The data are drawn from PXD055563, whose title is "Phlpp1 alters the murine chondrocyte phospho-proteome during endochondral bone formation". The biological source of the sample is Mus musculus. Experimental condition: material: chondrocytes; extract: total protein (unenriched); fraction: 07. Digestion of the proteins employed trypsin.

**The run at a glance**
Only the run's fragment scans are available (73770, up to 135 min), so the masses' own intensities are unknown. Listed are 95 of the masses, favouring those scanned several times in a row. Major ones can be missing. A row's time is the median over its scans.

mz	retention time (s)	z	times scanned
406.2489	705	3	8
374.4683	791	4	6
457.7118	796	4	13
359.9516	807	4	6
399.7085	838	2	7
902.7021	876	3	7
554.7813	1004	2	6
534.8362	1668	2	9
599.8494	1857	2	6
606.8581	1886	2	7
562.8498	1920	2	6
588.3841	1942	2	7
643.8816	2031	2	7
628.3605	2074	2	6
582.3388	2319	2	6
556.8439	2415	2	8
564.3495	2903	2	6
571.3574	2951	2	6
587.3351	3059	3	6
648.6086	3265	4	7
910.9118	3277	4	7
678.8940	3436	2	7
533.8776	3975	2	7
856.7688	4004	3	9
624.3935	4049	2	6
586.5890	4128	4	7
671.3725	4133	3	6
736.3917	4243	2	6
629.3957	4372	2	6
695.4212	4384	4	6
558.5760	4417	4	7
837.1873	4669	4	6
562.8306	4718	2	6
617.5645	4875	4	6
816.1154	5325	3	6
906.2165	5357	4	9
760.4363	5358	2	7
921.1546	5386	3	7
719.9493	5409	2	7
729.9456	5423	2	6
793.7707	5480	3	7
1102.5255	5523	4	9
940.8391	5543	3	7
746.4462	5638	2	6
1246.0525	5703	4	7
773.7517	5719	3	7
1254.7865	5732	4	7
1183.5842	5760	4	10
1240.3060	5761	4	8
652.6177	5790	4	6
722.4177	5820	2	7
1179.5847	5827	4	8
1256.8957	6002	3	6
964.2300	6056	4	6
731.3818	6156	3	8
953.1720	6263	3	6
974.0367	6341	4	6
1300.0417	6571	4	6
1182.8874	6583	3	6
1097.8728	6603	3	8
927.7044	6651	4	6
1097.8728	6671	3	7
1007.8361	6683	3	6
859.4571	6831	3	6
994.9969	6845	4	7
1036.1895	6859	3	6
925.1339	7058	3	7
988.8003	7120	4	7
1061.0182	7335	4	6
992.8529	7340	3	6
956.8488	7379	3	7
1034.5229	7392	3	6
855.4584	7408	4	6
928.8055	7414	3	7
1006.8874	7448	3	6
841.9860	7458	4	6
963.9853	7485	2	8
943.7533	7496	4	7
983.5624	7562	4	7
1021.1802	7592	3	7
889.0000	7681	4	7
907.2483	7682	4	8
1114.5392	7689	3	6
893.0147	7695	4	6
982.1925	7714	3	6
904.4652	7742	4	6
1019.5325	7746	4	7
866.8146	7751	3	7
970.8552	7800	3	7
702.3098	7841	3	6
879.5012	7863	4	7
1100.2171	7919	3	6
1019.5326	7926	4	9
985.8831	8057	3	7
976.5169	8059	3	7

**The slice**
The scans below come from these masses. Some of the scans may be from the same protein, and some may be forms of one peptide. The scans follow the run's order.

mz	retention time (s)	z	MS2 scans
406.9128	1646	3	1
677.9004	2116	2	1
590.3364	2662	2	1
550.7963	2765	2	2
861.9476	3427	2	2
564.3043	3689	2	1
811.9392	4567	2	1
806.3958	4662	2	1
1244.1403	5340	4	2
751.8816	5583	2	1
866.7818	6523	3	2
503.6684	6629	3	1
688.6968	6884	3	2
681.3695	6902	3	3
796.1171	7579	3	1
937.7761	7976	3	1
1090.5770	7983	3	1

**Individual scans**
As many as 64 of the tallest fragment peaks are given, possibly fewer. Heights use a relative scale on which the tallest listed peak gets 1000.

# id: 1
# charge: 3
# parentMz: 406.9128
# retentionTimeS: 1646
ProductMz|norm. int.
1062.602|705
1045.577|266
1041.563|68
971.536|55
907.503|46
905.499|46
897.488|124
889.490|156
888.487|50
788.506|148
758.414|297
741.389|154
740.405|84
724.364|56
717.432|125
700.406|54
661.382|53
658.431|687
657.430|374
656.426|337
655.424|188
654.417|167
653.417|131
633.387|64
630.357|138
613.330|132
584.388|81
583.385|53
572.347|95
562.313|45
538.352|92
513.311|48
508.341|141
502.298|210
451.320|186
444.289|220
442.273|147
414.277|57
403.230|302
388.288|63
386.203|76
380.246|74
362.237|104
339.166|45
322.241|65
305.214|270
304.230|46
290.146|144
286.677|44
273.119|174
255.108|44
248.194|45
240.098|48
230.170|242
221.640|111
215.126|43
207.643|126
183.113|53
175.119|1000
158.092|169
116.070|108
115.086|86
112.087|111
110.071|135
Best match: (tmtpro)-RQQVLDR
Probability correct: 0.99
From: Spectrin alpha chain, non-erythrocytic 1 (Sptan1, P16546)
Matched peaks: R-17 immonium (112.09), y1-17 (158.09), y1 (175.12), y2-17 (273.12), b2-17(2+) (286.68), y2 (290.15), whole tag (305.21), y3-17 (386.20), y3 (403.23), y4 (502.30), b2-17 (572.35), y5-17 (613.33), y5 (630.36), b3-17 (700.41), b3 (717.43), y6-18 (740.41), y6-17 (741.39), y6 (758.41)

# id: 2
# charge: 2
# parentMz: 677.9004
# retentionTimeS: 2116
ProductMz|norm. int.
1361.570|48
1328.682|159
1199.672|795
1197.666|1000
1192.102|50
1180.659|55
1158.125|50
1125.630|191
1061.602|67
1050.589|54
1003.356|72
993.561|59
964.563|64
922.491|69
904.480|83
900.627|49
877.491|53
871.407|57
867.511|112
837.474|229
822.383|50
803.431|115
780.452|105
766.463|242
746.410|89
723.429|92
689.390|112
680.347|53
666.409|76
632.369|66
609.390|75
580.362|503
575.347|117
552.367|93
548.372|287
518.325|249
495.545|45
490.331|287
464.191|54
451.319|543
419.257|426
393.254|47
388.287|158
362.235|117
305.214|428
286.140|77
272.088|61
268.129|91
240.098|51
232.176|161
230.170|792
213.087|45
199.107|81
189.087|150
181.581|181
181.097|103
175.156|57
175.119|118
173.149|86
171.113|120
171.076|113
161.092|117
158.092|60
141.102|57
Best match: (tmtpro)-GGVGGGGGTK(tmtpro)
Probability correct: 0.99
From: Myotubularin-related protein 12 (Mtmr12, Q80TA6)
Matched peaks: whole tag (305.21), b1 (362.24), b2 (419.26), y1 (451.32), a3 (490.33), b3 (518.33), y2 (552.37), b4 (575.35), y3 (609.39), b5 (632.37), y4 (666.41), b6 (689.39), y5 (723.43), b7 (746.41), y6 (780.45), b8 (803.43), y7 (837.47), b9 (904.48), y9 (993.56)

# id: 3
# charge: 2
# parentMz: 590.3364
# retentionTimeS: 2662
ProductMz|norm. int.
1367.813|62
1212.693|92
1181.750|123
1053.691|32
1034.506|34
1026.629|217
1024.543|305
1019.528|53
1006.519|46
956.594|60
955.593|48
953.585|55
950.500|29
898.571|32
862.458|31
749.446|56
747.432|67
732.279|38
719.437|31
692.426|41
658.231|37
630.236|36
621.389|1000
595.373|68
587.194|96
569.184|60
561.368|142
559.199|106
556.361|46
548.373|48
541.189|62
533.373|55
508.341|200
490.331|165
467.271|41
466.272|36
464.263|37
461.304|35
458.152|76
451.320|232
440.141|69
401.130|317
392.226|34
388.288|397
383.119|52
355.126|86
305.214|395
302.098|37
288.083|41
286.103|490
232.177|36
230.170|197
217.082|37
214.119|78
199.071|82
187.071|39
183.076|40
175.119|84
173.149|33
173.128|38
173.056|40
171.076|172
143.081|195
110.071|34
Best match: not identified

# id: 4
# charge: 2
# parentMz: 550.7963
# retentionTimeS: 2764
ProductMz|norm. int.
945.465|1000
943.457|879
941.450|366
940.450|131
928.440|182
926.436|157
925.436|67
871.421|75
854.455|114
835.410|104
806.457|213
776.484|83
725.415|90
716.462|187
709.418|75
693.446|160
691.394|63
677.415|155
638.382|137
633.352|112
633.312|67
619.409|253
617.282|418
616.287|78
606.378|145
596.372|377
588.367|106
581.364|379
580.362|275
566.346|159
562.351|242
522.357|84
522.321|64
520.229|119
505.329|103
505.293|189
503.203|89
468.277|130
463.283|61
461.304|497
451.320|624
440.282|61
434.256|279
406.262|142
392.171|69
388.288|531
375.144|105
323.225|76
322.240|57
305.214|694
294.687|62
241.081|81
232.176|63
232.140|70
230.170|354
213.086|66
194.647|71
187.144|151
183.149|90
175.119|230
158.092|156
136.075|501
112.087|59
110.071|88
Best match: (tmtpro)-YLGAC(cam)GR
Probability correct: 0.98
From: Divergent protein kinase domain 2A (Dipk2a, Q3USZ8)
Matched peaks: R-17 immonium (112.09), Y immonium (136.08), y1-17 (158.09), y1 (175.12), y2 (232.14), whole tag (305.21), y3-17 (375.14), y3 (392.17), a1 (440.28), b1 (468.28), y5-17 (503.20), y5 (520.23), b2 (581.36), y6-17 (616.29), y6 (633.31), b3 (638.38), b4 (709.42)

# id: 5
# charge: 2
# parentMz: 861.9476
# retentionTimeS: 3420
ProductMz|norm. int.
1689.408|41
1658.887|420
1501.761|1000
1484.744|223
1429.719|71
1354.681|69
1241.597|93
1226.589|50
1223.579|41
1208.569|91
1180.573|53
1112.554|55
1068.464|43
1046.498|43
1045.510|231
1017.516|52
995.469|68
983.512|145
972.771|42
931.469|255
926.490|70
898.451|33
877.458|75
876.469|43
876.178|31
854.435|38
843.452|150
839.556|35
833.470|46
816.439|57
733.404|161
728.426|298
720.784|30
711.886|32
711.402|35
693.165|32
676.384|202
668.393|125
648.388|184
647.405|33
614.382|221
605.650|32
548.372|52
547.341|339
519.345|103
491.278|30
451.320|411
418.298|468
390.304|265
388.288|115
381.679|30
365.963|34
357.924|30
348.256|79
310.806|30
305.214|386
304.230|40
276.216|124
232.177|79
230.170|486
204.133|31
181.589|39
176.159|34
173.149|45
Best match: (tmtpro)-LEEGM(ox)DNYK(tmtpro)
Probability correct: 0.99
From: Glutathione S-transferase omega-1 (Gsto1, O09131)
Matched peaks: whole tag (305.21), a1 (390.30), b1 (418.30), y1 (451.32), a2 (519.35), b2 (547.34), y2 (614.38), a3 (648.39), b3 (676.38), y3-17 (711.40), y3 (728.43), b4 (733.40), b5-64 (816.44), y4 (843.45), y5-64 (926.49), b6-64 (931.47), y6-64 (983.51), b6 (995.47), b7-64 (1045.51), y7-64 (1112.55), b8-64 (1208.57), y8-64 (1241.60)

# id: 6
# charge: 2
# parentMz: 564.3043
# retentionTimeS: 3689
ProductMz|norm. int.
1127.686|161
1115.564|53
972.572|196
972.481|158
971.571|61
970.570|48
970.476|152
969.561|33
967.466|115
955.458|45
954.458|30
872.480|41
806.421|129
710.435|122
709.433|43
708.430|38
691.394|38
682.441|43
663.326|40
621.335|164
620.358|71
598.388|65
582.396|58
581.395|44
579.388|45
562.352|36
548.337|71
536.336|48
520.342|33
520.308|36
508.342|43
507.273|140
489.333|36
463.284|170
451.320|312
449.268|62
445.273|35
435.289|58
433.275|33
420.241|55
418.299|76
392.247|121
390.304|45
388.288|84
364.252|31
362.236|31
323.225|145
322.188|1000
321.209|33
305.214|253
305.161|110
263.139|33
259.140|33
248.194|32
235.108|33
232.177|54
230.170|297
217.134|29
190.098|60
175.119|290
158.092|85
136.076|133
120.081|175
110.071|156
Best match: (tmtpro)-SDLADFR
Probability correct: 0.90
Alternative assignments: (tmtpro)-SDIADFR [0.05]
From: Predicted gene 45140 (Gm45140, A0A0N4SW17) (or a close relative)
Matched peaks, taking the likeliest candidate: F immonium (120.08), y1-17 (158.09), y1 (175.12), y2-17 (305.16), whole tag (305.21), y2 (322.19), a1 (364.25), b1 (392.25), b2 (507.27), b3 (620.36), y5 (621.34), b4 (691.39), b5 (806.42)

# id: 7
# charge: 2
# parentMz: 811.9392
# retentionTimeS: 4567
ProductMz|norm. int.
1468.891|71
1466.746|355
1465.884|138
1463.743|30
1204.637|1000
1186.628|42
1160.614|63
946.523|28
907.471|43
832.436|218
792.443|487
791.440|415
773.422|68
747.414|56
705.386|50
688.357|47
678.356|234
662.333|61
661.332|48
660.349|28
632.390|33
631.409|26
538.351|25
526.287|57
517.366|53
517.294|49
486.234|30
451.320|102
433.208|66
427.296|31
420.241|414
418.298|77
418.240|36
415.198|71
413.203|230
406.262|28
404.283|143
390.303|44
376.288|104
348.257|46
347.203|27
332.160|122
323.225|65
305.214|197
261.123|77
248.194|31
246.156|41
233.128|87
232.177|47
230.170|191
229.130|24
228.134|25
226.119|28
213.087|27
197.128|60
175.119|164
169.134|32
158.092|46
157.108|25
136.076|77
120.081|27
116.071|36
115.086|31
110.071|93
Best match: (tmtpro)-DPVTDIPYATAR
Probability correct: 0.99
From: Vacuolar protein sorting-associated protein 72 homolog (Vps72, Q62481)
Matched peaks: Y immonium (136.08), y1-18 (157.11), y1-17 (158.09), y1 (175.12), y2-17 (229.13), y2 (246.16), whole tag (305.21), internal PYA (332.16), y3 (347.20), internal PVTD (413.20), y4 (418.24), b1 (420.24), internal PYAT (433.21), b2 (517.29), internal PVTDI (526.29), y6-18 (660.35), y6-17 (661.33), y6 (678.36), y7-18 (773.42), y7 (791.44), b5 (832.44)

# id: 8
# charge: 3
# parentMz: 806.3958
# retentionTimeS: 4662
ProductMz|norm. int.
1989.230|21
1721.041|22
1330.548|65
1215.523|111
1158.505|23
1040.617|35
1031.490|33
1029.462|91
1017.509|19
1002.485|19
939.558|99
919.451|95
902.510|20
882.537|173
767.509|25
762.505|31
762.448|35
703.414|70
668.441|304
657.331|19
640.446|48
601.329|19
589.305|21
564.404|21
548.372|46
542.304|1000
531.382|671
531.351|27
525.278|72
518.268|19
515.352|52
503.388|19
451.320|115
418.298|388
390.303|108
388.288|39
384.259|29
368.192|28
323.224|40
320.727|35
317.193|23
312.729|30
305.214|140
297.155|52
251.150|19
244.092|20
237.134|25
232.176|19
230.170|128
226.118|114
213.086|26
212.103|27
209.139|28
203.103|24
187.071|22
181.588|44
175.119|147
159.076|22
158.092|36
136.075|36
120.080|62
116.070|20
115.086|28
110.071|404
Best match: no confident match

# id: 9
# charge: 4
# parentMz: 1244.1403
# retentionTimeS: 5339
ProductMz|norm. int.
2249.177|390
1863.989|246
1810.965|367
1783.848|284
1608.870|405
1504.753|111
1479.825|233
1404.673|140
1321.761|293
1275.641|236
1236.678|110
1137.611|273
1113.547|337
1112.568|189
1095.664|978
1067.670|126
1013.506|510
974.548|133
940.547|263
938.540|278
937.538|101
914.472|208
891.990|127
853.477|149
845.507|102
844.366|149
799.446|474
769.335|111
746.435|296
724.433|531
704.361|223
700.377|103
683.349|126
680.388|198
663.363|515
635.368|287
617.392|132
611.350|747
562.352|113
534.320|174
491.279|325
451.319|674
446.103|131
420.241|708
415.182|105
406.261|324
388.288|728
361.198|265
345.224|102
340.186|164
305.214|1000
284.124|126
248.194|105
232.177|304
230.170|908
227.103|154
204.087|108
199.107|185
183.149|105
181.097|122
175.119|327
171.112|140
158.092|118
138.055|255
Best match: (tmtpro)-TQEK(tmtpro)PEGTETTAPTTN(deam)GSLGDPSK(tmtpro)EVEYVC(cam)ELC(cam)K(tmtpro)
Probability correct: 0.90
From: LIM and cysteine-rich domains protein 1 (Lmcd1, Q8VEE1)
Matched peaks: internal LG (171.11), internal PT-18 (181.10), internal PT (199.11), internal PE (227.10), internal PEG (284.12), whole tag (305.21), b1 (406.26), internal PTTN(deam) (415.18), y1 (451.32), b2 (534.32), internal EK(tmtpro) (562.35), y2 (611.35), internal PSK(tmtpro) (617.39), a3 (635.37), b3 (663.36), y3 (724.43), internal PSK(tmtpro)E (746.44), internal PSK(tmtpro)EV (845.51), y4 (853.48), internal PSK(tmtpro)EVE (974.55), y5 (1013.51), a4 (1067.67), b4 (1095.66), y6 (1112.57), y7 (1275.64), b6 (1321.76), y8 (1404.67), b8 (1479.83), b9 (1608.87), b11 (1810.97), b12-18 (1863.99), y13 (2249.18)

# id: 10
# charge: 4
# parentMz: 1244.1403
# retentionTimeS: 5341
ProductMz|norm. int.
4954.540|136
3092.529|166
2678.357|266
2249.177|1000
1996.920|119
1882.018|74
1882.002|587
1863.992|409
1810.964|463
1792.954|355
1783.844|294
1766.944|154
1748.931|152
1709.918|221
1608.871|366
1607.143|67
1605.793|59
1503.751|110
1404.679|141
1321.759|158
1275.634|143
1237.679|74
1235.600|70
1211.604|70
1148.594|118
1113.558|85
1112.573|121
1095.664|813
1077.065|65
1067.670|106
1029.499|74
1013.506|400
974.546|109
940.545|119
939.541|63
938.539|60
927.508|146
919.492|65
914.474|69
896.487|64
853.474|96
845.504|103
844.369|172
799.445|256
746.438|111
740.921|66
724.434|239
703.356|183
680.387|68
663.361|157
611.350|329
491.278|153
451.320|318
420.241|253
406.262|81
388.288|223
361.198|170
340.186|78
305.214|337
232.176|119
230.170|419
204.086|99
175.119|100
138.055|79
The same precursor as scan 9 and at about the same time. The peaks in common include that scan's y2, y3, y4, y5, y6, y7, y8 and y13.
Best match: (tmtpro)-TQEK(tmtpro)PEGTETTAPTTN(deam)GSLGDPSK(tmtpro)EVEYVC(cam)ELC(cam)K(tmtpro)
Probability correct: 0.90
From: LIM and cysteine-rich domains protein 1 (Lmcd1, Q8VEE1)
Matched peaks: whole tag (305.21), b1 (406.26), y1 (451.32), y2 (611.35), b3 (663.36), y3 (724.43), internal PSK(tmtpro)E (746.44), internal PSK(tmtpro)EV (845.50), y4 (853.47), internal PSK(tmtpro)EVE (974.55), y5 (1013.51), a4 (1067.67), b4 (1095.66), y6 (1112.57), b16(2+) (1148.59), b18-18(2+) (1211.60), y7 (1275.63), b6 (1321.76), y8 (1404.68), y9 (1503.75), b9 (1608.87), b10 (1709.92), b11-18 (1792.95), b11 (1810.96), b12-18 (1863.99), b12 (1882.00), y13 (2249.18), y18 (2678.36), y22 (3092.53)

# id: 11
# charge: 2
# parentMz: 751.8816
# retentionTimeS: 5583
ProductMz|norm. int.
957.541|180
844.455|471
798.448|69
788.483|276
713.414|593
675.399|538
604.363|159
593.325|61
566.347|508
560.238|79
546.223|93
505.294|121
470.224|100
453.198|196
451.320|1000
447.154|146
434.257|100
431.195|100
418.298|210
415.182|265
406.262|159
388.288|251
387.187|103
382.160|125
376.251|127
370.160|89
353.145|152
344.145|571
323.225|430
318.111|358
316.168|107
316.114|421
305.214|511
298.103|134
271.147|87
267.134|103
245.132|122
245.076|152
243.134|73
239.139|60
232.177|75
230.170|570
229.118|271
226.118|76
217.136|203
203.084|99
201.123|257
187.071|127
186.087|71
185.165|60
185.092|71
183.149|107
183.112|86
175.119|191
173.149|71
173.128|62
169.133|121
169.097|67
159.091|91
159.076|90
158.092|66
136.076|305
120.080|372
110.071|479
Best match: VEDAMLMFDK(tmtpro)
Probability correct: 0.99
From: RNA-binding protein Musashi homolog 2 (Msi2, Q920Q6)
Matched peaks: F immonium (120.08), a2 (201.12), b2 (229.12), internal EDA-18 (298.10), whole tag (305.21), internal EDA (316.11), internal AML (316.17), internal DAM (318.11), b3 (344.15), a4 (387.19), b4 (415.18), internal DAML (431.20), internal EDAM (447.15), y1 (451.32), b5 (546.22), y2 (566.35), y3 (713.41), y4 (844.46), y5 (957.54)

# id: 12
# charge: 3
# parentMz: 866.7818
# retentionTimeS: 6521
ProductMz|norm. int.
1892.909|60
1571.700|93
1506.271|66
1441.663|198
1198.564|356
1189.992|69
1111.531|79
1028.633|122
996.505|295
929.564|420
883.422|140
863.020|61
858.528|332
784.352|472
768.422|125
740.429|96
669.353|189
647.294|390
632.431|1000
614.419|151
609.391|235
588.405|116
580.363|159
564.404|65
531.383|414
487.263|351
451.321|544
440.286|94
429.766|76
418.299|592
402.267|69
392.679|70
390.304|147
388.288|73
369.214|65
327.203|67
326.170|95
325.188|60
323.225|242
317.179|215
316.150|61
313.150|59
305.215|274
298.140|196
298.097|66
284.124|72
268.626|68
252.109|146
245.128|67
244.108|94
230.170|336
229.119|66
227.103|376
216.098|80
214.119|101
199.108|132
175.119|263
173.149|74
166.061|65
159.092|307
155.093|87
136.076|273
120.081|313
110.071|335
Best match: (tmtpro)-LLTPEAVEGWSDLVHC(cam)PSQR
Probability correct: 0.99
From: Divergent protein kinase domain 2A (Dipk2a, Q3USZ8)
Matched peaks: H immonium (110.07), W immonium (159.09), y1 (175.12), internal TP (199.11), internal SQ (216.10), internal PE (227.10), internal VE (229.12), internal GW (244.11), internal HC(cam) (298.10), internal PEA (298.14), whole tag (305.22), internal PSQ (313.15), internal SDL (316.15), a1 (390.30), y6(2+) (392.68), b1 (418.30), y4 (487.26), b2 (531.38), b3-18 (614.42), b3 (632.43), y5 (647.29), y6 (784.35), b5 (858.53), y7 (883.42), b6 (929.56), y8 (996.51), b7 (1028.63), y9 (1111.53), y10 (1198.56), y12 (1441.66)

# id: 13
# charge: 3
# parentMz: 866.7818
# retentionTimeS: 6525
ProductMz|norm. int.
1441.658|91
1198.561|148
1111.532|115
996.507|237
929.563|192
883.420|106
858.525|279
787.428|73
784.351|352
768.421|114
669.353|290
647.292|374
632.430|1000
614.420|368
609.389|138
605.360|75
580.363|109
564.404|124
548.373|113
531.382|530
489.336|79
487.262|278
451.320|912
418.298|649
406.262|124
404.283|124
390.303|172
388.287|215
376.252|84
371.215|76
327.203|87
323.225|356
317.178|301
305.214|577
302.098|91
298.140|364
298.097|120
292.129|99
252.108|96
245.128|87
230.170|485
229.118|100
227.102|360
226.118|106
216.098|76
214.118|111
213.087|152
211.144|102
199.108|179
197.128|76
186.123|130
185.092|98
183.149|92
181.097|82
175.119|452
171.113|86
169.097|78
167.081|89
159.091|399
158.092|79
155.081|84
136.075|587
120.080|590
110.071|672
Same precursor as scan 12 and at about the same time. Shared peaks include that scan's y4, y5, y6, y7, y8, y9, y10 and y12.
Best match: (tmtpro)-LLTPEAVEGWSDLVHC(cam)PSQR
Probability correct: 0.99
From: Divergent protein kinase domain 2A (Dipk2a, Q3USZ8)
Matched peaks: H immonium (110.07), y1-17 (158.09), W immonium (159.09), internal PS-18 (167.08), internal AV (171.11), y1 (175.12), internal TP-18 (181.10), internal PS (185.09), internal TP (199.11), internal SQ (216.10), internal PE (227.10), internal VE (229.12), internal HC(cam) (298.10), internal PEA (298.14), whole tag (305.21), a1 (390.30), b1 (418.30), y4 (487.26), b2 (531.38), b3-18 (614.42), b3 (632.43), y5 (647.29), y6 (784.35), b5 (858.53), y7 (883.42), b6 (929.56), y8 (996.51), y9 (1111.53), y10 (1198.56), y12 (1441.66)

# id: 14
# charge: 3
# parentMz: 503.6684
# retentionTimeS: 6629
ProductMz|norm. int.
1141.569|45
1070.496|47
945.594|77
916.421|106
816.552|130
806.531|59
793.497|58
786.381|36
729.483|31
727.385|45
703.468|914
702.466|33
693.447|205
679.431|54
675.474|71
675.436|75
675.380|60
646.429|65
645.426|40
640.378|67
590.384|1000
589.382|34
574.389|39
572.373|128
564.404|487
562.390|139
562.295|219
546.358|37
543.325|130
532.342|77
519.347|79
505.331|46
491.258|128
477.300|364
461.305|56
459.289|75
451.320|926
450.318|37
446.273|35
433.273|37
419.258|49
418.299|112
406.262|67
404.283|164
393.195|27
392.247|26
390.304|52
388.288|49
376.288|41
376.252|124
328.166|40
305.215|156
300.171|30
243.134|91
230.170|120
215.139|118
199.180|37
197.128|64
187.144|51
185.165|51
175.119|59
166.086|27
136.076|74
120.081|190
Best match: (tmtpro)-LIATLEIK(tmtpro)
Probability correct: 0.80
From: X-linked lymphocyte-regulated protein 3A (Xlr3a, Q60595) (or a close relative), if the peptide is right
Matched peaks: whole tag (305.22), a1 (390.30), b1 (418.30), y1 (451.32), y7(2+) (546.36), y2 (564.40), y3-18 (675.44), a4 (675.47), y3 (693.45), b4 (703.47), y4 (806.53), b5 (816.55), b6 (945.59)

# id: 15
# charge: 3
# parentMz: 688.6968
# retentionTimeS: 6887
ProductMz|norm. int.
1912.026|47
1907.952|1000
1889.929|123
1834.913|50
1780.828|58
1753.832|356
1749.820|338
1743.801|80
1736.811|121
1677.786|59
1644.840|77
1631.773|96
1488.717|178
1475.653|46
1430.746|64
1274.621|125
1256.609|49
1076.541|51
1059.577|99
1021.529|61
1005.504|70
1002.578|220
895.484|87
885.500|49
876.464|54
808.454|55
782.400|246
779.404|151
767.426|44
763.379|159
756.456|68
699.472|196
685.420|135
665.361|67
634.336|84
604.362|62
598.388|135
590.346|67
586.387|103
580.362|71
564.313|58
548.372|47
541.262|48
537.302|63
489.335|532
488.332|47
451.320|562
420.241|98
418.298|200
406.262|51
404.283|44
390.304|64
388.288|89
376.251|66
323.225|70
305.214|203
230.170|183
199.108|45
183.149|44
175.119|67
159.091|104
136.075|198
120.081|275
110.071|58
Best match: (tmtpro)-DVDEIEAWISEK(tmtpro) and a sodium ion in place of a proton (+21.982 Da), position not fixed by the fragments
Probability correct: 0.90
From: Spectrin alpha chain, non-erythrocytic 1 (Sptan1, P16546)
Matched peaks: W immonium (159.09), whole tag (305.21), b1 (420.24), y1 (451.32), b3 (634.34), b4 (763.38), b5 (876.46), b6 (1005.50), y6 (1059.58), b7 (1076.54), y9 (1430.75), y11 (1644.84)

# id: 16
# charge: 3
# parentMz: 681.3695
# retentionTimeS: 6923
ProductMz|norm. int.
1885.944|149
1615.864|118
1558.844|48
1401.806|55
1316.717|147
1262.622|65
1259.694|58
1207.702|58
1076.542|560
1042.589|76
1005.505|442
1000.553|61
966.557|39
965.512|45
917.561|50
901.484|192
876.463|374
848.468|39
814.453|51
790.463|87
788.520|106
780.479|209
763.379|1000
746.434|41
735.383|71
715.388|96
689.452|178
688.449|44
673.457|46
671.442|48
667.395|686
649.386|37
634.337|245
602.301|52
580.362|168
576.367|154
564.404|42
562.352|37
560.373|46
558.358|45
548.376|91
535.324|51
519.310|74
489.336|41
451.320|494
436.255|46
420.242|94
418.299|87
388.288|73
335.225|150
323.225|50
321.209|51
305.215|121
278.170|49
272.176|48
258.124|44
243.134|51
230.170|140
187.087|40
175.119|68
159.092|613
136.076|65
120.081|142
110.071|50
Against scan 15, the neutral mass is about 21.98 Da lighter. Recurring here: scan 15's b1, b3, b4, b5, b6, b7 and y1.
Best match: (tmtpro)-DVDEIEAWISEK(tmtpro)
Probability correct: 0.99
From: Spectrin alpha chain, non-erythrocytic 1 (Sptan1, P16546)
Matched peaks: W immonium (159.09), internal EI (243.13), internal AW (258.12), whole tag (305.22), b1 (420.24), y1 (451.32), b2 (519.31), y2-18 (562.35), y2 (580.36), b3 (634.34), y3-18 (649.39), y3 (667.40), a4 (735.38), b4 (763.38), y4 (780.48), a5 (848.47), b5 (876.46), y5 (966.56), b6 (1005.51), b7 (1076.54), b8 (1262.62)

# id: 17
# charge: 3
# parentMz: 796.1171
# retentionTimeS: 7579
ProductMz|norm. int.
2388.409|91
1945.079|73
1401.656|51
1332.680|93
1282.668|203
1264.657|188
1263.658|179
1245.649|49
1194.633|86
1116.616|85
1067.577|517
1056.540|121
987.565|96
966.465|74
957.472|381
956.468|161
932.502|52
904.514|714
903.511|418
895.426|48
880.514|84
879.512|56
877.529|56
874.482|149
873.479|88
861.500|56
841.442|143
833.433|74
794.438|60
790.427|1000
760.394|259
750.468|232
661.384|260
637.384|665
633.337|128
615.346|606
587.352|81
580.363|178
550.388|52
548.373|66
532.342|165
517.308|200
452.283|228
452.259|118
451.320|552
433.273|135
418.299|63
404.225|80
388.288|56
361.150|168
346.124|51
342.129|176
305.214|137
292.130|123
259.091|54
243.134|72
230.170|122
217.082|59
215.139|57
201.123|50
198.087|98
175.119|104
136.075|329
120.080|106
Best match: (tmtpro)-QVEELYQSLLELGEK(tmtpro)
Probability correct: 0.99
From: Spectrin alpha chain, non-erythrocytic 1 (Sptan1, P16546)
Matched peaks: Y immonium (136.08), whole tag (305.21), b1 (433.27), y1 (451.32), b2 (532.34), y2 (580.36), y3 (637.38), b3 (661.38), y4 (750.47), b4 (790.43), y5-18 (861.50), y5 (879.51), b5 (903.51), b7 (1194.63), b8-18 (1263.66), b8-18 iso1 (1264.66)

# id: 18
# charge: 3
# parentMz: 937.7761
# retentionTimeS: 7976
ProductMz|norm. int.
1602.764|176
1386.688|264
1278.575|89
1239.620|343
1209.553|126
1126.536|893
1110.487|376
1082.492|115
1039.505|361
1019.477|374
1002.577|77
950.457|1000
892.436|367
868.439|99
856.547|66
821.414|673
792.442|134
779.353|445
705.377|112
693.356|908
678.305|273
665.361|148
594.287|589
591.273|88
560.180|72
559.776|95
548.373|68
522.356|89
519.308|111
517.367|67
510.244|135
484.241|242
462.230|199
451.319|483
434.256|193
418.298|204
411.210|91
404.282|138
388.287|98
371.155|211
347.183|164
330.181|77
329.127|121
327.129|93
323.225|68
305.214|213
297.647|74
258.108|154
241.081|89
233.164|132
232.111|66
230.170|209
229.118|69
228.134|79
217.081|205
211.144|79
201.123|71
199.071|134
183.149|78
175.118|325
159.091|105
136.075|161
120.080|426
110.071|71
Best match: (tmtpro)-EC(cam)VQEC(cam)VSEFISFITSEASER
Probability correct: 0.99
From: Nuclear transcription factor Y subunit beta (Nfyb, P63139)
Matched peaks: F immonium (120.08), y1 (175.12), internal SE-18 (199.07), internal IS (201.12), internal SE (217.08), internal VQ (228.13), internal QE (258.11), whole tag (305.21), b1 (434.26), y4 (462.23), y5 (591.27), b2 (594.29), a3 (665.36), y6 (678.31), b3 (693.36), y7 (779.35), b4 (821.41), y8 (892.44), b5 (950.46), y9 (1039.51), a6 (1082.49), b6 (1110.49), y10 (1126.54), b7 (1209.55), y11 (1239.62), b8-18 (1278.58), y12 (1386.69), y14 (1602.76)

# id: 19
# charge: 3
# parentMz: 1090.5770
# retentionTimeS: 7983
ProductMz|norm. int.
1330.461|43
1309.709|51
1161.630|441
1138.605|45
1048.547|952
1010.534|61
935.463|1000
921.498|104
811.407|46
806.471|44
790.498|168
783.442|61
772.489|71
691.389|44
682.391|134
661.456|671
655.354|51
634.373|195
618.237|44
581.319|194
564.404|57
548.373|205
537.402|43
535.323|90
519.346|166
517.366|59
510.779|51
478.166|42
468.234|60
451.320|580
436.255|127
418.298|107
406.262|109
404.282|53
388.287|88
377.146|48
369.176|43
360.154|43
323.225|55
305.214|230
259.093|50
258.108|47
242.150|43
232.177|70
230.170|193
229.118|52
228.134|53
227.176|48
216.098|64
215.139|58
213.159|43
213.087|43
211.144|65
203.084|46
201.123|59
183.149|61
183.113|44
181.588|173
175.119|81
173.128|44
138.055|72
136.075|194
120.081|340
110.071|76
Best match: (tmtpro)-TIN(deam)GEDILFAMSTLGFDSYVEPLK(tmtpro)
Probability correct: 0.90
From: Nuclear transcription factor Y subunit beta (Nfyb, P63139)
Matched peaks: F immonium (120.08), Y immonium (136.08), internal PL-28 (183.15), internal IN(deam)-28 (201.12), internal AM (203.08), internal PL (211.14), internal TL (215.14), internal IL (227.18), internal IN(deam) (229.12), whole tag (305.21), b1 (406.26), y1 (451.32), b2 (519.35), y2 (564.40), b3 (634.37), y3 (661.46), b4 (691.39), y4-18 (772.49), y4 (790.50), b6 (935.46), b7 (1048.55), b8 (1161.63)

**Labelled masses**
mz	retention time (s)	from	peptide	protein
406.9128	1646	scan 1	(tmtpro)-RQQVLDR	Sptan1
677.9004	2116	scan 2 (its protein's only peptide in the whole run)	(tmtpro)-GGVGGGGGTK(tmtpro)	Mtmr12 (rests on one peptide)
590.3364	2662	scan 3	unassigned	-
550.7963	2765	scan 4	(tmtpro)-YLGAC(cam)GR	Dipk2a
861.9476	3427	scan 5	(tmtpro)-LEEGM(ox)DNYK(tmtpro)	Gsto1
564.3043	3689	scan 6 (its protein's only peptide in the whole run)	(tmtpro)-SDLADFR	Predicted gene 45140 (A0A0N4SW17) (or a close relative) (rests on one peptide)
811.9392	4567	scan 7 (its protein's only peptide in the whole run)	(tmtpro)-DPVTDIPYATAR	Vps72 (rests on one peptide)
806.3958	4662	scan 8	unassigned	-
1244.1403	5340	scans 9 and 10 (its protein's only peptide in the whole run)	(tmtpro)-TQEK(tmtpro)PEGTETTAPTTN(deam)GSLGDPSK(tmtpro)EVEYVC(cam)ELC(cam)K(tmtpro)	Lmcd1 (rests on one peptide)
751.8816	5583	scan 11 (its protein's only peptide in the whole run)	VEDAMLMFDK(tmtpro)	Msi2 (rests on one peptide)
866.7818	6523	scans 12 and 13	(tmtpro)-LLTPEAVEGWSDLVHC(cam)PSQR	Dipk2a
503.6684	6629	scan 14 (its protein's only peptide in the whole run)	(tmtpro)-LIATLEIK(tmtpro) (uncertain)	Xlr3a (or a close relative), if the peptide is right (rests on one peptide)
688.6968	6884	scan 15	(tmtpro)-DVDEIEAWISEK(tmtpro) and a sodium ion in place of a proton (+21.982 Da), position not fixed by the fragments	Sptan1
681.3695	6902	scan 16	(tmtpro)-DVDEIEAWISEK(tmtpro)	Sptan1
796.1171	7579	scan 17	(tmtpro)-QVEELYQSLLELGEK(tmtpro)	Sptan1
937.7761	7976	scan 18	(tmtpro)-EC(cam)VQEC(cam)VSEFISFITSEASER	Nfyb
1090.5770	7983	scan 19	(tmtpro)-TIN(deam)GEDILFAMSTLGFDSYVEPLK(tmtpro)	Nfyb

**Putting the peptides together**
- Scans 1, 15, 16 and 17: 3 peptides of Spectrin alpha chain, non-erythrocytic 1 (Sptan1, P16546). These scans cover residues 19-25, 1068-1082 and 1559-1570 of its 2472 residues.
- Scans 4, 12 and 13: 2 peptides of Divergent protein kinase domain 2A (Dipk2a, Q3USZ8). These scans cover residues 155-174 and 232-238 of its 430 residues.
- Scans 18 and 19: 2 peptides of Nuclear transcription factor Y subunit beta (Nfyb, P63139). These scans cover residues 84-104 and 112-135 of its 207 residues.